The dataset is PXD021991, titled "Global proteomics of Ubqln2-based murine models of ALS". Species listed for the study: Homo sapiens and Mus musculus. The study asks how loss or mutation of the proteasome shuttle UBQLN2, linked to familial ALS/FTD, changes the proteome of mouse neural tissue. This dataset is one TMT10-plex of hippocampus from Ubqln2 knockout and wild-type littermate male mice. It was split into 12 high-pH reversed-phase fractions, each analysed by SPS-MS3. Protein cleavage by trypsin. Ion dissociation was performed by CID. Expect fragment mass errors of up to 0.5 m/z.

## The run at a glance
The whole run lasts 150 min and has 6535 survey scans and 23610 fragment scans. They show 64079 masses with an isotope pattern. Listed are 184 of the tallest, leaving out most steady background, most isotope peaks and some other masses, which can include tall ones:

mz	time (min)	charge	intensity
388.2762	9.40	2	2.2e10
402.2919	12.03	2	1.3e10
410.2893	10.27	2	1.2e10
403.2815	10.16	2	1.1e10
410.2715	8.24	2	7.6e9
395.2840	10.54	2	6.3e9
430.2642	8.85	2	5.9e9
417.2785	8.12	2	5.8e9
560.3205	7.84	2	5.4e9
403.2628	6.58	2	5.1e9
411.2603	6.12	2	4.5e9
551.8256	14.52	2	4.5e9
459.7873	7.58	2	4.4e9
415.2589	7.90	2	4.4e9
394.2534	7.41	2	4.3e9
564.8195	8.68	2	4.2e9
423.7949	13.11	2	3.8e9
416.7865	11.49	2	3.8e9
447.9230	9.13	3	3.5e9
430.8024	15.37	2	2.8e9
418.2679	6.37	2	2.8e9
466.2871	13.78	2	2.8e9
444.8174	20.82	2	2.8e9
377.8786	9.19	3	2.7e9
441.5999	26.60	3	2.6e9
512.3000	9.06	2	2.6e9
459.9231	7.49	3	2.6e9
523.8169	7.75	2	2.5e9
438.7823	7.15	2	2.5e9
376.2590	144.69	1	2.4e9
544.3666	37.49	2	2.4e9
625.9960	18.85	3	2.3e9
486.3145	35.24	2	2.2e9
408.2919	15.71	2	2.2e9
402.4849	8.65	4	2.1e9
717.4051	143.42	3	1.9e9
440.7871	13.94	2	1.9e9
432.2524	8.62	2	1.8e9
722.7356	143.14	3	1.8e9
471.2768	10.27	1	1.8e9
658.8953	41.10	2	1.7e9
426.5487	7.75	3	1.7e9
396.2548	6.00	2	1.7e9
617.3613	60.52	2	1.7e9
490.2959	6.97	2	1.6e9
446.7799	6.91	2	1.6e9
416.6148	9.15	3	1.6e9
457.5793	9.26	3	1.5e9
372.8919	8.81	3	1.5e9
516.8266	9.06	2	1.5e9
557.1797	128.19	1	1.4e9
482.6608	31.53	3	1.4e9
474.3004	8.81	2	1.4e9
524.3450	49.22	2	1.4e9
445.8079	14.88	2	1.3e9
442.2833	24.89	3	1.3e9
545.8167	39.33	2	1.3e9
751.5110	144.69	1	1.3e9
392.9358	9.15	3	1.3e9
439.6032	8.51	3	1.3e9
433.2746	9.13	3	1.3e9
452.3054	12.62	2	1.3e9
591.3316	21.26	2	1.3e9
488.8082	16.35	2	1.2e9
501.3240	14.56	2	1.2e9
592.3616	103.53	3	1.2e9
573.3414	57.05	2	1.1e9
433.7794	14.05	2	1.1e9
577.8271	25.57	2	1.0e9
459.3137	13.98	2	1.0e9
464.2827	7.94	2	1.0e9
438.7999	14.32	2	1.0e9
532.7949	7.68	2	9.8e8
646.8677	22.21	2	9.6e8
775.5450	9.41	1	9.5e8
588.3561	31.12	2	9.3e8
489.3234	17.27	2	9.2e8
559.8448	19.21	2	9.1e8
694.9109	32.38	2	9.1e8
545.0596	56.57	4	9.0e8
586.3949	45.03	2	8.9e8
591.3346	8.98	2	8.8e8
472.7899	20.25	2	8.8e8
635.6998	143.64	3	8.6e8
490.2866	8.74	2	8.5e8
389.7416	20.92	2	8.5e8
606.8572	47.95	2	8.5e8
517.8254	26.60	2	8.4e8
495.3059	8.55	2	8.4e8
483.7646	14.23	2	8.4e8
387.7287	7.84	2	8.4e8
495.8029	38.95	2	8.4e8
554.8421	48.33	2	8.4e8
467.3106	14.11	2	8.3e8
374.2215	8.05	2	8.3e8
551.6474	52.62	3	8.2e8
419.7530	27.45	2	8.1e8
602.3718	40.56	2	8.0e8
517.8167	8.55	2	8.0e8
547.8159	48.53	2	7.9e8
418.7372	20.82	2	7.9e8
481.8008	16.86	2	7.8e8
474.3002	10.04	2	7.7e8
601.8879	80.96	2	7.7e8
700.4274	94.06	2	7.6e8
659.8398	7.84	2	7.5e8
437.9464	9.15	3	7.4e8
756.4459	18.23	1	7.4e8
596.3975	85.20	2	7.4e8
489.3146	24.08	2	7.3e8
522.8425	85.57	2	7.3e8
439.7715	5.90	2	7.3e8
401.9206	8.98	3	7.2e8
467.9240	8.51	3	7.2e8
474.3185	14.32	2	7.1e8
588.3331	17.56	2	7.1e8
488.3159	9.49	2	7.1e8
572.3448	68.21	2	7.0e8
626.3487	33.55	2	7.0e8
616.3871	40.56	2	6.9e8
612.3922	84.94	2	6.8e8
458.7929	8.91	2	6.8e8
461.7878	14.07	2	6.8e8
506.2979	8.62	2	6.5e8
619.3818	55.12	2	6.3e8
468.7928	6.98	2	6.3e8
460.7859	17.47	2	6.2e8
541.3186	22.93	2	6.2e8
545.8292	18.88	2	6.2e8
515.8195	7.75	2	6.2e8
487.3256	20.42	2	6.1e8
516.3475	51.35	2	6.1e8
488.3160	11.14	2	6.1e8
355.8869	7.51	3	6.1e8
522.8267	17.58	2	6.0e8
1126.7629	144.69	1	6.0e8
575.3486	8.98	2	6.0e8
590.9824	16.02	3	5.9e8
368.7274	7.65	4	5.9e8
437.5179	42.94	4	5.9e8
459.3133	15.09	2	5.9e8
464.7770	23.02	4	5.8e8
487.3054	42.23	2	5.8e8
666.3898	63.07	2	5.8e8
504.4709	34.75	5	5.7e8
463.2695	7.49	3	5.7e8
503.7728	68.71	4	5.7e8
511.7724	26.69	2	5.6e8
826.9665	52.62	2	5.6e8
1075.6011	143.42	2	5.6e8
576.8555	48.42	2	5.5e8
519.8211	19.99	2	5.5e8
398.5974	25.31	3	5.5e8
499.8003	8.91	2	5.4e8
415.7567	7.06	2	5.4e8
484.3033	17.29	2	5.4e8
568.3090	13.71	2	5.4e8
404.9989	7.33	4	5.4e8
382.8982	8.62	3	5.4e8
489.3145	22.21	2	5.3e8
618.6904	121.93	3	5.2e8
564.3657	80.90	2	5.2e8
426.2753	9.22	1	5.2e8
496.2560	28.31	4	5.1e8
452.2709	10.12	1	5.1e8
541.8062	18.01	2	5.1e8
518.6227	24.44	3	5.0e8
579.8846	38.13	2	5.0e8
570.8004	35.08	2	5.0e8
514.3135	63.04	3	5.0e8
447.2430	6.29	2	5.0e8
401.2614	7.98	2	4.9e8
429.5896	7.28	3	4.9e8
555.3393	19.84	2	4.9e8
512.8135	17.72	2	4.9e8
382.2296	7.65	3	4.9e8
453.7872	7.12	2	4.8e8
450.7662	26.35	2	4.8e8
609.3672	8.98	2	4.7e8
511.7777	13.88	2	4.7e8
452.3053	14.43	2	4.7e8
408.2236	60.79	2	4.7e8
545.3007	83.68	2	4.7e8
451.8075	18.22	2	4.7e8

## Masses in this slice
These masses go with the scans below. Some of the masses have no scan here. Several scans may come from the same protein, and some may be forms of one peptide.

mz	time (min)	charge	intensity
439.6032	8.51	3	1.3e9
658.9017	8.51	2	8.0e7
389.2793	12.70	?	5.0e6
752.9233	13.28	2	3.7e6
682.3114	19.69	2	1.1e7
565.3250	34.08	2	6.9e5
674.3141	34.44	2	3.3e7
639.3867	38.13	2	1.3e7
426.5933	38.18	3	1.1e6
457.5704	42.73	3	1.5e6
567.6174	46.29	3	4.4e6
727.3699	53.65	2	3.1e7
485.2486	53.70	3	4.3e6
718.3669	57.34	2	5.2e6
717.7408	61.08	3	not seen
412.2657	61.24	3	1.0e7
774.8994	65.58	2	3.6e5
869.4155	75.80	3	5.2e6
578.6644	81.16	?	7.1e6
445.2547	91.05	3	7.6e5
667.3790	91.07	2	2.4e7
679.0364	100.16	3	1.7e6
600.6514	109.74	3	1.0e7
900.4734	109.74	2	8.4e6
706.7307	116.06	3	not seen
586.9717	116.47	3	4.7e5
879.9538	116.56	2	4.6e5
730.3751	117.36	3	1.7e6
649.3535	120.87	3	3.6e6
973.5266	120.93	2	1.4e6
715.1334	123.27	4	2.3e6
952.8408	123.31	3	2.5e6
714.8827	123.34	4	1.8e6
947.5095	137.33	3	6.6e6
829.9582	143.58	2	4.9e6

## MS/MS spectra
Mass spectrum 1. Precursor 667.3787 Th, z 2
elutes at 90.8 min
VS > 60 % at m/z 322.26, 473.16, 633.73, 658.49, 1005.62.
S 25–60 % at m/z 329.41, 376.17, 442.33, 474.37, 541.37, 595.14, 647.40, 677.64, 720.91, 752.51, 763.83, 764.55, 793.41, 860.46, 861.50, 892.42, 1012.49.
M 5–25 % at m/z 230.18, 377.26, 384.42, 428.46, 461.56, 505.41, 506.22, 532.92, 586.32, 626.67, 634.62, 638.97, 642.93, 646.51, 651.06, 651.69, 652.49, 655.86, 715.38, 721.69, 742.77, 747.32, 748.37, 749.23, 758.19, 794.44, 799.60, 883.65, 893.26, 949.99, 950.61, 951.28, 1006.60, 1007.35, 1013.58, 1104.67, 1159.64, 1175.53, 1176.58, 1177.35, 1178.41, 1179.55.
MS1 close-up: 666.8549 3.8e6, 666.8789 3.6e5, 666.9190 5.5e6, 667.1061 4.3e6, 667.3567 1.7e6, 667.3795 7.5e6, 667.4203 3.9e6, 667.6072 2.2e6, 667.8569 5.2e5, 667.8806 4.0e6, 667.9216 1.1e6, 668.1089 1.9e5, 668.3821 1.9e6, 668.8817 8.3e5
Assignment: [TMT6plex]-VIVPNMEFR
Probability correct: 95%
Peak labels: 322.26 [y2], 329.41 [b1], 442.33 [b2], 541.37 [b3], 658.49 [parent-H2O^2], 752.51 [b5], 793.41 [y6], 794.44 [y6+i], 883.65 [b6], 892.42 [y7], 893.26 [y7+i], 1005.62 [y8], 1006.60 [y8+i], 1012.49 [b7], 1013.58 [b7+i], 1159.64 [b8]

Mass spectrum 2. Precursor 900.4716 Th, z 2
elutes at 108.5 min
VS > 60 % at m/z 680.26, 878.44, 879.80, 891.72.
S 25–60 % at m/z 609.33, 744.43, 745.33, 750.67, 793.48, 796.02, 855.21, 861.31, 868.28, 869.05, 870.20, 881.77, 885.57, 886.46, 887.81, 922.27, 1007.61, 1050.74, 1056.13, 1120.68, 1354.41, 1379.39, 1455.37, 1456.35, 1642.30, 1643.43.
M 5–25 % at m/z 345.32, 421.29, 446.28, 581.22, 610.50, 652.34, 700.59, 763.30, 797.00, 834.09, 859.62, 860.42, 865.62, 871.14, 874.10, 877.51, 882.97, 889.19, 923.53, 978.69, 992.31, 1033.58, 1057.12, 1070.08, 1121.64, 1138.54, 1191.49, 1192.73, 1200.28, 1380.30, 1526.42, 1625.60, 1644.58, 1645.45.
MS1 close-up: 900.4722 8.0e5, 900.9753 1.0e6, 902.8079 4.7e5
Assignment: [TMT6plex]-DTYALEQSLEFVR
Probability correct: 99%
Peak labels: 345.32 [b1], 421.29 [y3], 446.28 [b2], 581.22 [a3], 609.33 [b3], 610.50 [b3+i], 652.34 [a4], 680.26 [b4], 793.48 [b5], 860.42 [y7-H2O], 878.44 [y7], 891.72 [parent-H2O^2], 922.27 [b6], 1007.61 [y8], 1033.58 [b7-NH3], 1050.74 [b7], 1120.68 [y9], 1121.64 [y9+i], 1191.49 [y10], 1455.37 [y12], 1456.35 [y12+i], 1625.60 [b12]

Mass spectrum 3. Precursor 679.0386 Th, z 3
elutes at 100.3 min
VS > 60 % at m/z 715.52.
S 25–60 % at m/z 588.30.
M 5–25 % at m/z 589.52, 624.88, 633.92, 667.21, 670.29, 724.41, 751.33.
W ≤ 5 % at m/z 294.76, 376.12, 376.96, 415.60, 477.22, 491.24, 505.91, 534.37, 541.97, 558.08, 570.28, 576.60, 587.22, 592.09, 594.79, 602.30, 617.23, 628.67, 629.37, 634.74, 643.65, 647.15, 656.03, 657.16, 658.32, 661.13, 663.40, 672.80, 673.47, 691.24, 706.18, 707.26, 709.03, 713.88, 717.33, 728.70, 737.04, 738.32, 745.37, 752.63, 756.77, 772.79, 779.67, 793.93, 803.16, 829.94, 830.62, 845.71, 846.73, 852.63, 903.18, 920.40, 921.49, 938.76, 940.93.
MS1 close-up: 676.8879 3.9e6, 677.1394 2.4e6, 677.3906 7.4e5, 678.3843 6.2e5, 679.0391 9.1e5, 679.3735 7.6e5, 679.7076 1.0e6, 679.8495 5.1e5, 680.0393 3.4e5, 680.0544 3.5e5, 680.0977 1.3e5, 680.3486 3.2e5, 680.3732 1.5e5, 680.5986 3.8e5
Assignment: [TMT6plex]-LLDPEDVATTYPDK[TMT6plex]
Probability correct: 99%
Peak labels: 294.76 [y3^2], 477.22 [y6^2], 541.97 [b8^2], 588.30 [y3], 633.92 [b10-H2O^2], 715.52 [b11-H2O^2], 751.33 [y4]

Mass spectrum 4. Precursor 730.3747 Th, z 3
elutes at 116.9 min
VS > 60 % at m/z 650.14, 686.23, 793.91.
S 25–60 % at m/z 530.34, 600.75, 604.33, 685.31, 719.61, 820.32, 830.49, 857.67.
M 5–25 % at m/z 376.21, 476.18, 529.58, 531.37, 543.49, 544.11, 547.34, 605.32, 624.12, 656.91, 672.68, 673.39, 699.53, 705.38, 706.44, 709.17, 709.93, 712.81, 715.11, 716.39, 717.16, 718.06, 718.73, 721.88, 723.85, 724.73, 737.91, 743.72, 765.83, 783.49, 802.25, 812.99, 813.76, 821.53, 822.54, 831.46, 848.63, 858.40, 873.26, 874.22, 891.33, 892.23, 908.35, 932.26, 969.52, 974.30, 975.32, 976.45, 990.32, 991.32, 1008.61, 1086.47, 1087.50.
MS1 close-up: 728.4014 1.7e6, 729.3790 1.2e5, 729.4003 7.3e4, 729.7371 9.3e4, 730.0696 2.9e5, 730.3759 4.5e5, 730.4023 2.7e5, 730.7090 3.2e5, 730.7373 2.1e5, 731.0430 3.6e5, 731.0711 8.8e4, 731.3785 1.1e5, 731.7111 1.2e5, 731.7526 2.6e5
Assignment: [TMT6plex]-C[Carbamidomethyl]EGAALVGVLVADTGADDAR
Probability correct: 99%
Peak labels: 476.18 [y4], 547.34 [y5], 600.75 [b10^2], 604.33 [y6], 605.32 [y6+i], 650.14 [b11^2], 685.31 [b12^2], 705.38 [y7], 706.44 [y7+i], 793.91 [b14^2], 812.99 [b15-H2O^2], 820.32 [y8], 848.63 [b16-H2O^2], 857.67 [b16^2], 891.33 [y9], 969.52 [b8-H2O], 990.32 [y10]

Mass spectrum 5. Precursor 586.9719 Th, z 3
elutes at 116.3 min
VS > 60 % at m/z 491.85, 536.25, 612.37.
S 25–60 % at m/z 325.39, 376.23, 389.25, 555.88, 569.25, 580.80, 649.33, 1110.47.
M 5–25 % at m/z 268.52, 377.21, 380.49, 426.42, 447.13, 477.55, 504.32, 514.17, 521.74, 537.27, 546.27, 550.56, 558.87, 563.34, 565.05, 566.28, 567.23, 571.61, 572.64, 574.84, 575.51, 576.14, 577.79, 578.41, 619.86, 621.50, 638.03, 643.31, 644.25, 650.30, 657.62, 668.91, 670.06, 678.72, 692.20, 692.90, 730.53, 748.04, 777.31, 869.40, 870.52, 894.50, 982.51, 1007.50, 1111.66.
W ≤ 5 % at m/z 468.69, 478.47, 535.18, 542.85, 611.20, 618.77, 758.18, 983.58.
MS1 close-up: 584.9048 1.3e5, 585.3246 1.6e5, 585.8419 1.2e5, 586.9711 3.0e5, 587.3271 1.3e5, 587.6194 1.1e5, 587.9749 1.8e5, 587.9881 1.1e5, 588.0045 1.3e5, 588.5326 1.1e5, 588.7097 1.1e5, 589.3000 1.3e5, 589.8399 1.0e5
Assignment: [TMT6plex]-FMMDDIQLC[Carbamidomethyl]K[TMT6plex]
Probability correct: 99%
Peak labels: 268.52 [y2^2], 325.39 [y3^2], 376.23 [y1], 389.25 [y4^2], 491.85 [b6^2], 536.25 [y2], 537.27 [y2+i], 555.88 [b7^2], 611.20 [a3], 612.37 [b8^2], 649.33 [y3], 650.30 [y3+i], 692.20 [b9^2 or y9^2], 777.31 [y4], 869.40 [b5], 870.52 [b5+i], 982.51 [b6], 983.58 [b6+i], 1110.47 [b7], 1111.66 [b7+i]

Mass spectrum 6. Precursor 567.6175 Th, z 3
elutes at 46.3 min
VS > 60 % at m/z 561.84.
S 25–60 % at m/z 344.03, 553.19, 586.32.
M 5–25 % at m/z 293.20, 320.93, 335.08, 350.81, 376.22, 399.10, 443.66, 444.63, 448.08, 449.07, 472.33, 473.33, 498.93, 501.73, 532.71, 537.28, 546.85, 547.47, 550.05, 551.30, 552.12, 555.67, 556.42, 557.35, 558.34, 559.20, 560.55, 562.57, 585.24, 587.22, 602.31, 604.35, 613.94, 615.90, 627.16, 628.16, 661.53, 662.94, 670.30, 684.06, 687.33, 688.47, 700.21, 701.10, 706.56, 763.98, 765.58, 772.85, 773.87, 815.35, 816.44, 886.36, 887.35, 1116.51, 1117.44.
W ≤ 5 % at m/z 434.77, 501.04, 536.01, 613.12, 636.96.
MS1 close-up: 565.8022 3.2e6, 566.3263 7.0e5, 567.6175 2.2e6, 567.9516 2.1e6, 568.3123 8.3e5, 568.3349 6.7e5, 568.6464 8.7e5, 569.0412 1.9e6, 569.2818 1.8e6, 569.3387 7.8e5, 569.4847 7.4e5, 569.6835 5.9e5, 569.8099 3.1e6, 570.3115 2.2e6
Assignment: [TMT6plex]-ELNTQWDHIC[Carbamidomethyl]R
Probability correct: 99%
Peak labels: 293.20 [y4^2], 335.08 [y2], 350.81 [y5^2], 434.77 [y6-H2O^2], 443.66 [y6^2], 448.08 [y3], 449.07 [y3+i], 472.33 [b2], 501.73 [b6^2], 559.20 [b7^2], 561.84 [parent-H2O^3], 585.24 [y4], 586.32 [b3], 587.22 [b3+i], 627.16 [b8^2], 670.30 [b4-NH3], 684.06 [b9^2], 687.33 [b4], 700.21 [y5], 701.10 [y5+i], 763.98 [b10^2], 815.35 [b5], 816.44 [b5+i], 886.36 [y6], 887.35 [y6+i], 1116.51 [b7], 1117.44 [b7+i]

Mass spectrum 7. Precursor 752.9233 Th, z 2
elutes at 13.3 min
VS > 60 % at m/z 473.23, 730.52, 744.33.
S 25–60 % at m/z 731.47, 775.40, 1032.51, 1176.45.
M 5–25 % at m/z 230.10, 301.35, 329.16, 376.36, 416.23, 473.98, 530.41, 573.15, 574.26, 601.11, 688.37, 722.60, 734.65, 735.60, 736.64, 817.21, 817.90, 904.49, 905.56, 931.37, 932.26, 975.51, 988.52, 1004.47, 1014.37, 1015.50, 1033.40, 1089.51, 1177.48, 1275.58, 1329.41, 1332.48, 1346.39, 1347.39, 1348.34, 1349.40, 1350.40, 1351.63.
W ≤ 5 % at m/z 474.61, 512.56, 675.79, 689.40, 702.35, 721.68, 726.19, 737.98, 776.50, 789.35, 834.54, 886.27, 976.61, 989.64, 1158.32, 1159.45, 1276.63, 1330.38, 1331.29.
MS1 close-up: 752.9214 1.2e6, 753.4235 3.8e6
Assignment: [TMT6plex]-VSNAESNTPK[TMT6plex]
Probability correct: 99%
Peak labels: 301.35 [a1], 329.16 [b1], 376.36 [y1], 416.23 [b2], 473.23 [y2], 530.41 [b3], 573.15 [a4], 574.26 [y3], 601.11 [b4], 688.37 [y4], 689.40 [y4+i], 702.35 [a5], 730.52 [b5], 731.47 [b5+i], 744.33 [parent-H2O^2], 775.40 [y5], 776.50 [y5+i], 789.35 [a6], 817.21 [b6], 886.27 [y6-H2O], 904.49 [y6], 905.56 [y6+i], 931.37 [b7], 932.26 [b7+i], 975.51 [y7], 976.61 [y7+i], 1004.47 [a8], 1014.37 [b8-H2O], 1032.51 [b8], 1033.40 [b8+i], 1089.51 [y8], 1159.45 [y9-NH3], 1176.45 [y9], 1177.48 [y9+i]

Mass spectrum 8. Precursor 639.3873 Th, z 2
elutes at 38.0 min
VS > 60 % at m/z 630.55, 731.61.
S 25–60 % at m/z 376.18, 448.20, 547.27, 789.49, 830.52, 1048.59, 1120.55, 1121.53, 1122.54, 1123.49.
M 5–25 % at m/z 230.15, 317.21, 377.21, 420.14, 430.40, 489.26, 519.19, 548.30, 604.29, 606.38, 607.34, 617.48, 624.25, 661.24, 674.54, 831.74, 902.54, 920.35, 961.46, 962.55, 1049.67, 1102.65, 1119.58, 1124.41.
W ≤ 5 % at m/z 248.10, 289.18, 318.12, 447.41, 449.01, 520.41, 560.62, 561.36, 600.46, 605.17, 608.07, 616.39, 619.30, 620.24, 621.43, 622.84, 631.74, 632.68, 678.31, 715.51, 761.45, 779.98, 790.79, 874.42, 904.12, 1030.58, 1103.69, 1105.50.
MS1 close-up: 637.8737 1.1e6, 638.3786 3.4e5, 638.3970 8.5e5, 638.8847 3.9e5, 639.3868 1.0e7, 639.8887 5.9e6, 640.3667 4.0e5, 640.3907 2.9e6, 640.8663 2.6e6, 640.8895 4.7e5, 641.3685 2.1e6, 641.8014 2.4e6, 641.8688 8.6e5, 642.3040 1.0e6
Assignment: [TMT6plex]-SMVGGQLK[TMT6plex]
Probability correct: 99%
Peak labels: 289.18 [a1], 317.21 [b1], 376.18 [y1], 377.21 [y1+i], 420.14 [a2], 430.40 [b2-H2O], 448.20 [b2], 449.01 [b2+i], 489.26 [y2], 519.19 [a3], 547.27 [b3], 548.30 [b3+i], 600.46 [y3-NH3], 604.29 [b4], 605.17 [b4+i], 617.48 [y3], 630.55 [parent-H2O^2], 661.24 [b5], 674.54 [y4], 731.61 [y5], 789.49 [b6], 830.52 [y6], 902.54 [b7], 961.46 [y7], 962.55 [y7+i]

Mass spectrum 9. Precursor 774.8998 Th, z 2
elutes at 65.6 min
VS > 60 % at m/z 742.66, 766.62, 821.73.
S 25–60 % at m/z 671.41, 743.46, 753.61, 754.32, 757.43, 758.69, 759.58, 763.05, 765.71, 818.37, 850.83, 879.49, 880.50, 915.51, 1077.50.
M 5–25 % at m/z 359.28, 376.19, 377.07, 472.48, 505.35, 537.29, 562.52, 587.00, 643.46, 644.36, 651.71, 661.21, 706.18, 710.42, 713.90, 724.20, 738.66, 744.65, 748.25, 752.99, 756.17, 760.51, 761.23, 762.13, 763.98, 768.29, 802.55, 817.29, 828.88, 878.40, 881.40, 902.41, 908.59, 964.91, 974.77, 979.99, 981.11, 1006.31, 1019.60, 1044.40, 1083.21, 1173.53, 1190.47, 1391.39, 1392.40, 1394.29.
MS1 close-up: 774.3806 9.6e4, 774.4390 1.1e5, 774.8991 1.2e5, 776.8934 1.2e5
Assignment: [TMT6plex]-EIAQMLEENSR
Probability correct: 99%
Peak labels: 359.28 [b1], 376.19 [y3], 505.35 [y4], 643.46 [a4], 671.41 [b4], 802.55 [b5], 878.40 [y7], 915.51 [b6], 1077.50 [y9], 1173.53 [b8 or y10-NH3], 1190.47 [y10]

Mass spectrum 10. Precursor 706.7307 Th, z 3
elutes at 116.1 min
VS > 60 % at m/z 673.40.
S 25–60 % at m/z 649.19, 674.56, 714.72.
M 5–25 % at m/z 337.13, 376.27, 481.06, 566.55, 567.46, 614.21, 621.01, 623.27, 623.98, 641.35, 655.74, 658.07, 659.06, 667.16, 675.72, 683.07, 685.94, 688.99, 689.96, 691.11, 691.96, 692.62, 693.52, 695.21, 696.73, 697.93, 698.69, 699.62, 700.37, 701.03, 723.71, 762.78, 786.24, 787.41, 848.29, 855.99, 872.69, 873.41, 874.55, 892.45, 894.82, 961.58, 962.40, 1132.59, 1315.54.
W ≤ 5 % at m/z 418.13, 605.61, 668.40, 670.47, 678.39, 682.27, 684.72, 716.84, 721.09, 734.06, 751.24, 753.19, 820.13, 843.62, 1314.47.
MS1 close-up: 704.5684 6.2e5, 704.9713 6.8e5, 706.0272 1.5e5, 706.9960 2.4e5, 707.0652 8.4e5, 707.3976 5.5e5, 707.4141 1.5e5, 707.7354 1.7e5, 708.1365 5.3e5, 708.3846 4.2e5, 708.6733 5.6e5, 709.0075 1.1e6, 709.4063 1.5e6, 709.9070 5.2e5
Assignment: [TMT6plex]-LVYENINGLSIPSASGVR
Probability correct: 99%
Peak labels: 337.13 [y7^2], 418.13 [y4], 614.21 [b9-H2O^2], 623.27 [b9^2], 658.07 [b10-H2O^2], 667.16 [b10^2], 673.40 [y7], 674.56 [y7+i], 714.72 [b11-H2O^2], 723.71 [b11^2], 786.24 [y8], 787.41 [y8+i], 848.29 [b5], 873.41 [y9], 961.58 [b6], 1132.59 [b8]

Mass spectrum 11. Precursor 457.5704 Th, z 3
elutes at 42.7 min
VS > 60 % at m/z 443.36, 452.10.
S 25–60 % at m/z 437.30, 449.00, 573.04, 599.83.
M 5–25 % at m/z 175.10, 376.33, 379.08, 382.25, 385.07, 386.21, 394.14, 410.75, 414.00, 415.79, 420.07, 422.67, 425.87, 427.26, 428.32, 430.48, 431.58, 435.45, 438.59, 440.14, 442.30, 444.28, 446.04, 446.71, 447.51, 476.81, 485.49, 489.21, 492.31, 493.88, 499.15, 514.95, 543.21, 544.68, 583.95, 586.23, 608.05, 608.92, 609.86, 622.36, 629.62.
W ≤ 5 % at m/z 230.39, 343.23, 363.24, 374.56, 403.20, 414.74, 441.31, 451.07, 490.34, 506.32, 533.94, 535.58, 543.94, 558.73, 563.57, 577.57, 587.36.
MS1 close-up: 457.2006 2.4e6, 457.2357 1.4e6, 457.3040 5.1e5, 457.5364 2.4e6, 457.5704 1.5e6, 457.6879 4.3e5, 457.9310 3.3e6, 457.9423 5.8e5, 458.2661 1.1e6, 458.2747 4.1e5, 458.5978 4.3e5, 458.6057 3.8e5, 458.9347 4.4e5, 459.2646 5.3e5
Assignment: none found

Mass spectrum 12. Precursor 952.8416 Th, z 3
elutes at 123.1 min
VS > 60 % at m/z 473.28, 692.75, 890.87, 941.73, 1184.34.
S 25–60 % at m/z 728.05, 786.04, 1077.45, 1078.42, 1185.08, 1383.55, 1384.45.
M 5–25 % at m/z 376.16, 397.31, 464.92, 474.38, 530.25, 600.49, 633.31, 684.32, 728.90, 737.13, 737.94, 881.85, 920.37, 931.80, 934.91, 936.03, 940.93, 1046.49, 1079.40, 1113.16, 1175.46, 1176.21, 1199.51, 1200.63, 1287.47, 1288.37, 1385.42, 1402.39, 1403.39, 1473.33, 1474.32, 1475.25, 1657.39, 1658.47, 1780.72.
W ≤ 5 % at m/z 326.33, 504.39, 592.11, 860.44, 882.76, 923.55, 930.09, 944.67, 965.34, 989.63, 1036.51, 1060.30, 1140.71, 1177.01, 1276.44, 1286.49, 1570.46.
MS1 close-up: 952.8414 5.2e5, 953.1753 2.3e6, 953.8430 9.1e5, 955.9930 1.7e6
Assignment: [TMT6plex]-AAEQM[Oxidation]STLPIDAPSPLENLEQK[TMT6plex]
Probability correct: 99%
Peak labels: 376.16 [y1], 473.28 [a3], 504.39 [y2], 600.49 [y8^2], 633.31 [y3], 692.75 [b11-H2O^2 or y10^2], 728.05 [y11^2 or b12-H2O^2], 737.13 [b12^2], 786.04 [b13^2], 860.44 [y5], 881.85 [y14-NH3^2 or y14-H2O^2], 890.87 [y14^2], 934.91 [b16^2], 1060.30 [b8-NH3], 1077.45 [b8], 1199.51 [y8], 1200.63 [y8+i], 1286.49 [y9], 1287.47 [b10], 1288.37 [b10+i], 1383.55 [y10], 1384.45 [y10+i], 1402.39 [b11], 1403.39 [b11+i], 1473.33 [b12], 1474.32 [b12+i], 1570.46 [b13]

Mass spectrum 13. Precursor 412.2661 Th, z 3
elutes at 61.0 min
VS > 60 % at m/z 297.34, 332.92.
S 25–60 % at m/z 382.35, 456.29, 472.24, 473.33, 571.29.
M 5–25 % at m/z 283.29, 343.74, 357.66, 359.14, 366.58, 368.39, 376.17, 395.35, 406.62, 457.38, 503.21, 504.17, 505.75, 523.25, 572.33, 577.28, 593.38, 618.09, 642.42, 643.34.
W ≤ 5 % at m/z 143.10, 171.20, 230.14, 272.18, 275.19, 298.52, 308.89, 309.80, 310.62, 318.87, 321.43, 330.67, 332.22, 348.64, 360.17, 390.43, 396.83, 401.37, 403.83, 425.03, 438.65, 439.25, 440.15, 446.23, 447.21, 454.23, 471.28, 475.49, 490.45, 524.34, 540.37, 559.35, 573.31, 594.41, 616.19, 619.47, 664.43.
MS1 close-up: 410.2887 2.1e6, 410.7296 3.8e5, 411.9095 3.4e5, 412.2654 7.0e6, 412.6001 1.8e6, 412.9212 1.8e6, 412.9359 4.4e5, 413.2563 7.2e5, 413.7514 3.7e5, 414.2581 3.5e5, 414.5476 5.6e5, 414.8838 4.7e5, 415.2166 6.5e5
Assignment: [TMT6plex]-LLHAVLSPR
Probability correct: 99%
Peak labels: 272.18 [y2], 297.34 [b3^2], 332.92 [b4^2], 359.14 [y3], 360.17 [y3+i], 382.35 [b5^2], 406.62 [parent-H2O^3], 456.29 [b2], 457.38 [b2+i], 472.24 [y4], 571.29 [y5], 572.33 [y5+i], 593.38 [b3], 594.41 [b3+i], 642.42 [y6], 643.34 [y6+i], 664.43 [b4]

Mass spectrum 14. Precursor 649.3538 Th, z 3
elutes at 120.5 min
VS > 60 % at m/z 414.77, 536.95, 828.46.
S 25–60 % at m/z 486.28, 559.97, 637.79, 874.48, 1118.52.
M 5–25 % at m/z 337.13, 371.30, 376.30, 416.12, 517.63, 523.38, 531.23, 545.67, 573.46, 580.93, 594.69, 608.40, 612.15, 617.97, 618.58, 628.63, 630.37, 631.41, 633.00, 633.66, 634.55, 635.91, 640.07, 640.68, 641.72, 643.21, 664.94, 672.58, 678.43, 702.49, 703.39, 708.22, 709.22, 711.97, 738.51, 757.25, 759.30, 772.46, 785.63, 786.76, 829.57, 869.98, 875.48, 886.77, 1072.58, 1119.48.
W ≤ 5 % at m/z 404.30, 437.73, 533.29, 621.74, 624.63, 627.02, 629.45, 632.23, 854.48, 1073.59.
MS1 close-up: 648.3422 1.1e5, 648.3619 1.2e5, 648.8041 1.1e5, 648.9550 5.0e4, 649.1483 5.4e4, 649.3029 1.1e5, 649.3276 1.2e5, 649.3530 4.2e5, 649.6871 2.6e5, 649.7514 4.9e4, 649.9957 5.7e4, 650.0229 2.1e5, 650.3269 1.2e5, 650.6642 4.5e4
Assignment: [TMT6plex]-ETLSVDPFPLSDQIR
Probability correct: 99%
Peak labels: 414.77 [y7^2], 486.28 [b7^2], 531.23 [y4], 536.95 [y9^2], 559.97 [b8^2], 573.46 [b3], 594.69 [y10^2], 608.40 [b9^2], 664.94 [b10^2], 708.22 [b11^2], 759.30 [b5], 828.46 [y7], 829.57 [y7+i], 874.48 [b6], 875.48 [b6+i], 886.77 [b14^2], 1072.58 [y9], 1073.59 [y9+i], 1118.52 [b8], 1119.48 [b8+i]

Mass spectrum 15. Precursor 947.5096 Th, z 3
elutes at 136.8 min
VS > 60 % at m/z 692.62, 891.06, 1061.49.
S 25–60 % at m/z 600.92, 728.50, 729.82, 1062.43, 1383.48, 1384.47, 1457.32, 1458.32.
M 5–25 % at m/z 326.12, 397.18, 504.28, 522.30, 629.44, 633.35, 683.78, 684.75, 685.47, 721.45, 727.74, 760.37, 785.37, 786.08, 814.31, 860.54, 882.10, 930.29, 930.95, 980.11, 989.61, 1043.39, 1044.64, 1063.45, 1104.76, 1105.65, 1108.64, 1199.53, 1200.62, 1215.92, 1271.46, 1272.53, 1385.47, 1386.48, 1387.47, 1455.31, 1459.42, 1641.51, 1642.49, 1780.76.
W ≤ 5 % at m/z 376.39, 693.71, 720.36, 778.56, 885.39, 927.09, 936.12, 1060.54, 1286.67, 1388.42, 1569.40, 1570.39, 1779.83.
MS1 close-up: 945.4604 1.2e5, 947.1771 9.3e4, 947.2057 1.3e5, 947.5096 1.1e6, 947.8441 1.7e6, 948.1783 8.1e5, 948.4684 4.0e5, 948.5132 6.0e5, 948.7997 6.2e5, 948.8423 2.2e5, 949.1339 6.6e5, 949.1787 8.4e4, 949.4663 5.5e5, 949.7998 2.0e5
Relative to scan 12, this peptide measures about 16.00 Da lighter. Shared peaks include that scan's y2, y3, y8, y9 and y10. Shifted by that mass: scan 12's b8 to 1061.49, b10 to 1271.46, b12 to 1457.32.
Assignment: [TMT6plex]-AAEQMSTLPIDAPSPLENLEQK[TMT6plex]
Probability correct: 99%
Peak labels: 504.28 [y2], 633.35 [y3], 692.62 [y10^2], 720.36 [b12-H2O^2], 727.74 [y11^2], 729.82 [b12^2], 760.37 [b5], 785.37 [y12^2], 930.29 [b7-H2O], 1043.39 [b8-H2O], 1061.49 [b8], 1062.43 [b8+i], 1104.76 [b19^2], 1199.53 [y8], 1200.62 [y8+i], 1271.46 [b10], 1286.67 [y9], 1383.48 [y10], 1384.47 [y10+i], 1457.32 [b12], 1458.32 [b12+i], 1641.51 [b14], 1779.83 [y14]

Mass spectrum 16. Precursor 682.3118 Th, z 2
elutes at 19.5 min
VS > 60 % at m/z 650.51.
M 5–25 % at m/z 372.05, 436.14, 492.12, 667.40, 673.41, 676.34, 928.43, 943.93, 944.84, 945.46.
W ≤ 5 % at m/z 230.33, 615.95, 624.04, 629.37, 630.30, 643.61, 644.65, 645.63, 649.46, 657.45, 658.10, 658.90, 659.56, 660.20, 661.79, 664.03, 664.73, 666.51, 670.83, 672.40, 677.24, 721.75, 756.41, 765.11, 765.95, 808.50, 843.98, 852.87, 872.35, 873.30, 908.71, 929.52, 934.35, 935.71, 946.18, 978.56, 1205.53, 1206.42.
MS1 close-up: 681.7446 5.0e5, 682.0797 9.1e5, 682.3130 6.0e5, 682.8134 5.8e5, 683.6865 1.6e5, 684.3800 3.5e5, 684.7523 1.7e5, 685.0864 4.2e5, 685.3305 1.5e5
Assignment: [TMT6plex]-FDTYGDGM[Oxidation]GR
Probability correct: 90%
Peak labels: 436.14 [y4], 492.12 [b2], 673.41 [parent-H2O^2], 872.35 [y8], 873.30 [y8+i], 928.43 [b6], 929.52 [b6+i]

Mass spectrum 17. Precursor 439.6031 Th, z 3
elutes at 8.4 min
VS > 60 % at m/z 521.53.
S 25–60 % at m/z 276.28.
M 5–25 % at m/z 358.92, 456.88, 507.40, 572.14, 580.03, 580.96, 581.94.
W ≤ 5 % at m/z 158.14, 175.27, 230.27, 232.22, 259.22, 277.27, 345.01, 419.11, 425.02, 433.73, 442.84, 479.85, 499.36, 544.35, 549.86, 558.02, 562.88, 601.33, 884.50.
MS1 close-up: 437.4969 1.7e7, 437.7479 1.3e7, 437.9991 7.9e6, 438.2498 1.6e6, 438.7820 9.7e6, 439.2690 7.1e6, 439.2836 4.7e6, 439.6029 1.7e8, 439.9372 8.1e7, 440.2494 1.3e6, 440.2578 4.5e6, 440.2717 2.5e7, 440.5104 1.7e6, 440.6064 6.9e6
Assignment: [TMT6plex]-EK[TMT6plex]PVETR
Probability correct: 98%
Peak labels: 175.27 [y1], 276.28 [y2], 358.92 [b2^2], 456.88 [b4^2], 479.85 [y6^2], 521.53 [b5^2], 562.88 [b6-H2O^2], 572.14 [b6^2], 601.33 [y5]

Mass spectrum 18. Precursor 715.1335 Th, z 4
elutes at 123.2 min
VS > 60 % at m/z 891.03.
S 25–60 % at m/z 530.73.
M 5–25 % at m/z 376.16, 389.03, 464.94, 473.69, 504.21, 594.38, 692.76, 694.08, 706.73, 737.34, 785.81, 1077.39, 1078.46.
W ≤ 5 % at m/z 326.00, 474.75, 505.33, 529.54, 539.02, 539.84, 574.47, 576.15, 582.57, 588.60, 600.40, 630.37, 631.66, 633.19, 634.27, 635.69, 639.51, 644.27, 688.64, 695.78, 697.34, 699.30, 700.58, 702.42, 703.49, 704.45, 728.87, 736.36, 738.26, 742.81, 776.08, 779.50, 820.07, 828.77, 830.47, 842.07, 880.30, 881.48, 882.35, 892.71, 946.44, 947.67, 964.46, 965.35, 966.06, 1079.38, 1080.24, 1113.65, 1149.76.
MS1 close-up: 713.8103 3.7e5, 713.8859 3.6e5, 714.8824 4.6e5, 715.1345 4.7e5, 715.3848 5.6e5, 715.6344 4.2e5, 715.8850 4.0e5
Assignment: [TMT6plex]-AAEQM[Oxidation]STLPIDAPSPLENLEQK[TMT6plex] via the M+1 peak
Probability correct: 95%
Peak labels: 376.16 [y1], 504.21 [y2], 505.33 [y2+i], 600.40 [y8^2], 633.19 [y3], 634.27 [y3+i], 692.76 [b11-H2O^2 or y10^2], 737.34 [b12^2], 964.46 [b7], 965.35 [b7+i], 1077.39 [b8]

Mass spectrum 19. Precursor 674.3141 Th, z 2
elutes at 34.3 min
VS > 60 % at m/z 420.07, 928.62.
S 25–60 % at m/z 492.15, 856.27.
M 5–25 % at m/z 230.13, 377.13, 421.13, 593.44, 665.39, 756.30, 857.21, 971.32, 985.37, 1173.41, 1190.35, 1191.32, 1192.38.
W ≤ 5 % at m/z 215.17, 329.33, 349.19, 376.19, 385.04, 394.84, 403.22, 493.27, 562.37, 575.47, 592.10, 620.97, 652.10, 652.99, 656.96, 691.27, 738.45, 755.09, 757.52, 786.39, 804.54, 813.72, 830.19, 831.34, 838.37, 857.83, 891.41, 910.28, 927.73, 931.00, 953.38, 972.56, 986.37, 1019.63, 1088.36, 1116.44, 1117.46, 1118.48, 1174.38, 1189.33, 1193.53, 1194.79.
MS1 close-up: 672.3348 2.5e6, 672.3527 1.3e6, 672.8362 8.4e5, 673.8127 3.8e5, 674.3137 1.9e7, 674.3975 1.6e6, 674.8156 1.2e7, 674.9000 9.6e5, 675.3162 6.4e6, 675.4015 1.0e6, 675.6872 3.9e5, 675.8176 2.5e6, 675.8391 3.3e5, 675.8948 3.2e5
Against scan 16, this peptide measures about 16.00 Da lighter. The peaks in common include that scan's b2. Moved by the same mass: that scan's y4 to 420.07, y8 to 856.27.
Assignment: [TMT6plex]-FDTYGDGMGR
Probability correct: 99%
Peak labels: 377.13 [b1], 420.07 [y4], 421.13 [y4+i], 492.15 [b2], 493.27 [b2+i], 592.10 [y6], 665.39 [parent-H2O^2], 756.30 [b4], 856.27 [y8], 857.21 [y8+i], 971.32 [y9], 985.37 [b7], 986.37 [b7+i], 1116.44 [b8], 1117.46 [b8+i], 1173.41 [b9], 1174.38 [b9+i]

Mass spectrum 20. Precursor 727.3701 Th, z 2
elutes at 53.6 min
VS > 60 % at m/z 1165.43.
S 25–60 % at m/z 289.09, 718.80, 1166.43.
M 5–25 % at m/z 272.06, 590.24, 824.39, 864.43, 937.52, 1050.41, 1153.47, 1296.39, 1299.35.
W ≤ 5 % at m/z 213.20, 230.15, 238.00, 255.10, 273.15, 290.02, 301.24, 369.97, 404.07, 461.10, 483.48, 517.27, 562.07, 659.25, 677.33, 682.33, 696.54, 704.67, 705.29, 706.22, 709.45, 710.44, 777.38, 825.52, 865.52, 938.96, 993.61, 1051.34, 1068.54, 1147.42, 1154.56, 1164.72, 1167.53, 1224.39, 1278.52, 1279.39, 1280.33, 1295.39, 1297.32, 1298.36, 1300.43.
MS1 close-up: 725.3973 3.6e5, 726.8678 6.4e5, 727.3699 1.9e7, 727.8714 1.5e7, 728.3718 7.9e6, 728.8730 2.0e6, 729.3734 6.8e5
Assignment: [TMT6plex]-AC[Carbamidomethyl]ESFLLDNR
Probability correct: 99%
Peak labels: 272.06 [y2-NH3], 289.09 [y2], 461.10 [b2], 590.24 [b3], 677.33 [b4], 824.39 [b5], 825.52 [b5+i], 864.43 [y7], 865.52 [y7+i], 937.52 [b6], 1050.41 [b7], 1051.34 [b7+i], 1153.47 [y9], 1154.56 [y9+i], 1165.43 [b8], 1166.43 [b8+i], 1279.39 [b9], 1280.33 [b9+i]

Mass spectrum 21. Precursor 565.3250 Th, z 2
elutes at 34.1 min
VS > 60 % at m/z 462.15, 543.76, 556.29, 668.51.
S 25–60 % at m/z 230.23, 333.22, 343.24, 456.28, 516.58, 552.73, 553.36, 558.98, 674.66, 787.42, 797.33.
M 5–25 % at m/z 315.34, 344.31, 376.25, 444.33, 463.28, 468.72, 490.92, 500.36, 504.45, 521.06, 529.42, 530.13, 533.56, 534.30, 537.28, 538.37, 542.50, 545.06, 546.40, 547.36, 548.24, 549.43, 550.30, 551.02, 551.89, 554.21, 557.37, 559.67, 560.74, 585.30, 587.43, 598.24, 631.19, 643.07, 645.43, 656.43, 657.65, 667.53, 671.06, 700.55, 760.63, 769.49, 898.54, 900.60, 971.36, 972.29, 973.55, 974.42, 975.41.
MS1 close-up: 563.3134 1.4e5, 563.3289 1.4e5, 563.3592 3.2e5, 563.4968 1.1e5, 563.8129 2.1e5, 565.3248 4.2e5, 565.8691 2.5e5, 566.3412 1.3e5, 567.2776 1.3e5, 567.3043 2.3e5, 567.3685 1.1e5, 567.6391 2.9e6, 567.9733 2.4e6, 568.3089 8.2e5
Assignment: [TMT6plex]-LLPDETGR
Probability correct: 99%
Peak labels: 315.34 [a1], 333.22 [y3], 343.24 [b1], 456.28 [b2], 462.15 [y4], 463.28 [y4+i], 553.36 [b3], 556.29 [parent-H2O^2], 668.51 [b4], 787.42 [y7], 898.54 [b6]

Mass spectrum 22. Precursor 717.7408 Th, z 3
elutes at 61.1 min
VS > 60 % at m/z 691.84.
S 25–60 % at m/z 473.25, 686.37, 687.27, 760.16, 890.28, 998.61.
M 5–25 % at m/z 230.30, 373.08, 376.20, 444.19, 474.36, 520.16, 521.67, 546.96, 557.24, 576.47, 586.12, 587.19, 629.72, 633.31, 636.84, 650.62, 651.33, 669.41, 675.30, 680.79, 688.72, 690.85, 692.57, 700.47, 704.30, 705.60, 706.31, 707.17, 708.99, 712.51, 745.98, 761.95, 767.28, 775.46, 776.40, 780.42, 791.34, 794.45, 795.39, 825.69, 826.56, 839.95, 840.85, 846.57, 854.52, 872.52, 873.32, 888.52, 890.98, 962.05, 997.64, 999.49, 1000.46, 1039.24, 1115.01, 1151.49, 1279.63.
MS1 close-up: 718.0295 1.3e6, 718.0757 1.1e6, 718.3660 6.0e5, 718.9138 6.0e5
Assignment: [TMT6plex]-LK[TMT6plex]PSGTEEAFC[Carbamidomethyl]PK[TMT6plex]
Probability correct: 99%
Peak labels: 376.20 [y1], 473.25 [y2], 474.36 [y2+i], 521.67 [b6^2], 633.31 [y3], 651.33 [b8^2], 686.37 [b9^2], 700.47 [b2], 760.16 [b10^2], 780.42 [y4], 839.95 [b11^2], 888.52 [b12^2]

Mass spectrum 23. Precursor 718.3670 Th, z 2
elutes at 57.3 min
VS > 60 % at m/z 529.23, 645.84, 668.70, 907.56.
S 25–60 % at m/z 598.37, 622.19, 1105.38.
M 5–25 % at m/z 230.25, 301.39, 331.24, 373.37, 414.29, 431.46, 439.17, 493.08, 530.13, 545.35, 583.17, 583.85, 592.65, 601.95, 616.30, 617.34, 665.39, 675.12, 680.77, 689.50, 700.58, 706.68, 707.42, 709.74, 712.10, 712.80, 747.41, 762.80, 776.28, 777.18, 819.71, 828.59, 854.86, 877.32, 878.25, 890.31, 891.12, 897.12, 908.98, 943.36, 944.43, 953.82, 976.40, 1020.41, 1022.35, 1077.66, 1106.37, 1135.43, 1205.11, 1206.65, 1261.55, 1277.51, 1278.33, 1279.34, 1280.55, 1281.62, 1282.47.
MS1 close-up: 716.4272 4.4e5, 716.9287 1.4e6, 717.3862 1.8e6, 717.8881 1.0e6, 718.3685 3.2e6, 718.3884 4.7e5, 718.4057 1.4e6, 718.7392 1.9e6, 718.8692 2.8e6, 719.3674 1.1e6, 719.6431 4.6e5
Assignment: [TMT6plex]-ALDC[Carbamidomethyl]MGVEVGR
Probability correct: 99%
Peak labels: 331.24 [y3], 414.29 [b2], 529.23 [b3], 530.13 [b3+i], 616.30 [y6], 747.41 [y7], 877.32 [b6], 890.31 [y8-NH3], 891.12 [y8-NH3+i], 907.56 [y8], 976.40 [b7], 1022.35 [y9], 1105.38 [b8], 1106.37 [b8+i], 1135.43 [y10], 1261.55 [b10]

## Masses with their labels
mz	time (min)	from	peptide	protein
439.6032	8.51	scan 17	[TMT6plex]-EK[TMT6plex]PVETR	Tmod2
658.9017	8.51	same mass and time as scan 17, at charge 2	[TMT6plex]-EK[TMT6plex]PVETR	Tmod2
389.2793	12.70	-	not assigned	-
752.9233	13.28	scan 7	[TMT6plex]-VSNAESNTPK[TMT6plex]	Frs2
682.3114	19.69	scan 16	[TMT6plex]-FDTYGDGM[Oxidation]GR	Grm3
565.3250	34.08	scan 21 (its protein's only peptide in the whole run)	[TMT6plex]-LLPDETGR	Coil (rests on one peptide)
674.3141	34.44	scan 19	[TMT6plex]-FDTYGDGMGR	Grm3
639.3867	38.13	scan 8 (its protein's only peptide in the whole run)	[TMT6plex]-SMVGGQLK[TMT6plex]	Cplx3 (rests on one peptide)
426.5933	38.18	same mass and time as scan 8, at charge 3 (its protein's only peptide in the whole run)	[TMT6plex]-SMVGGQLK[TMT6plex]	Cplx3 (rests on one peptide)
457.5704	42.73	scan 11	not assigned	-
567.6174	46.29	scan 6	[TMT6plex]-ELNTQWDHIC[Carbamidomethyl]R	Dmd
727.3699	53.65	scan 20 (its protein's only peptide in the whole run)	[TMT6plex]-AC[Carbamidomethyl]ESFLLDNR	Acot11 (rests on one peptide)
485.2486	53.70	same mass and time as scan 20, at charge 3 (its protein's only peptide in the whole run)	[TMT6plex]-AC[Carbamidomethyl]ESFLLDNR	Acot11 (rests on one peptide)
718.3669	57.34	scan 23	[TMT6plex]-ALDC[Carbamidomethyl]MGVEVGR	Dctn1
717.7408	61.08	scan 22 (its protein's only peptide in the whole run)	[TMT6plex]-LK[TMT6plex]PSGTEEAFC[Carbamidomethyl]PK[TMT6plex]	Usp38 (rests on one peptide)
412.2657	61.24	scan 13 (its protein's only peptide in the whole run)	[TMT6plex]-LLHAVLSPR	Rgs7 (rests on one peptide)
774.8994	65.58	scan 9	[TMT6plex]-EIAQMLEENSR	Tmod2
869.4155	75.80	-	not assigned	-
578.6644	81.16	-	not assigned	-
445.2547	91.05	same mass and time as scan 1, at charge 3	[TMT6plex]-VIVPNMEFR	Cse1l
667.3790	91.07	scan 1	[TMT6plex]-VIVPNMEFR	Cse1l
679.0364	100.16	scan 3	[TMT6plex]-LLDPEDVATTYPDK[TMT6plex]	Dmd
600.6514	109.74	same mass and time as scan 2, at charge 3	[TMT6plex]-DTYALEQSLEFVR	Grm3
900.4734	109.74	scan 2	[TMT6plex]-DTYALEQSLEFVR	Grm3
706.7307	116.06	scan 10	[TMT6plex]-LVYENINGLSIPSASGVR	Frs2
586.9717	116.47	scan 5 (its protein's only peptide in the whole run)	[TMT6plex]-FMMDDIQLC[Carbamidomethyl]K[TMT6plex]	Bmerb1 (rests on one peptide)
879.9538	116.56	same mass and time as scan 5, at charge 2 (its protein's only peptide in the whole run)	[TMT6plex]-FMMDDIQLC[Carbamidomethyl]K[TMT6plex]	Bmerb1 (rests on one peptide)
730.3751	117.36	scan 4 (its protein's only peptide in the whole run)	[TMT6plex]-C[Carbamidomethyl]EGAALVGVLVADTGADDAR	Uncharacterized protein C2orf72 homolog (Q9CYS6) (rests on one peptide)
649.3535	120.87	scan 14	[TMT6plex]-ETLSVDPFPLSDQIR	Sec16a
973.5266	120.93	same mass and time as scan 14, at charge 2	[TMT6plex]-ETLSVDPFPLSDQIR	Sec16a
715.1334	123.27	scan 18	[TMT6plex]-AAEQM[Oxidation]STLPIDAPSPLENLEQK[TMT6plex] via the M+1 peak	Map4
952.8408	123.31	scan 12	[TMT6plex]-AAEQM[Oxidation]STLPIDAPSPLENLEQK[TMT6plex]	Map4
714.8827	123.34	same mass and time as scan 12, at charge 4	[TMT6plex]-AAEQM[Oxidation]STLPIDAPSPLENLEQK[TMT6plex]	Map4
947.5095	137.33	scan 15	[TMT6plex]-AAEQMSTLPIDAPSPLENLEQK[TMT6plex]	Map4
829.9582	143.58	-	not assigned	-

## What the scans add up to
- Scans 2, 16 and 19: 2 peptides of Metabotropic glutamate receptor 3 (Grm3, Q9QYS2). These scans cover residues 102-114 and 456-465 of its 879 residues.
- Scans 3 and 6: 2 peptides of Dystrophin (Dmd, P11531). These scans cover residues 212-225 and 1135-1145 of its 3678 residues.
- Scans 7 and 10: 2 peptides of Fibroblast growth factor receptor substrate 2 (Frs2, Q8C180). These scans cover residues 220-229 and 304-321 of its 508 residues.
- Scans 9 and 17: 2 peptides of Tropomodulin-2 (Tmod2, Q9JKK7). These scans cover residues 102-108 and 303-313 of its 351 residues.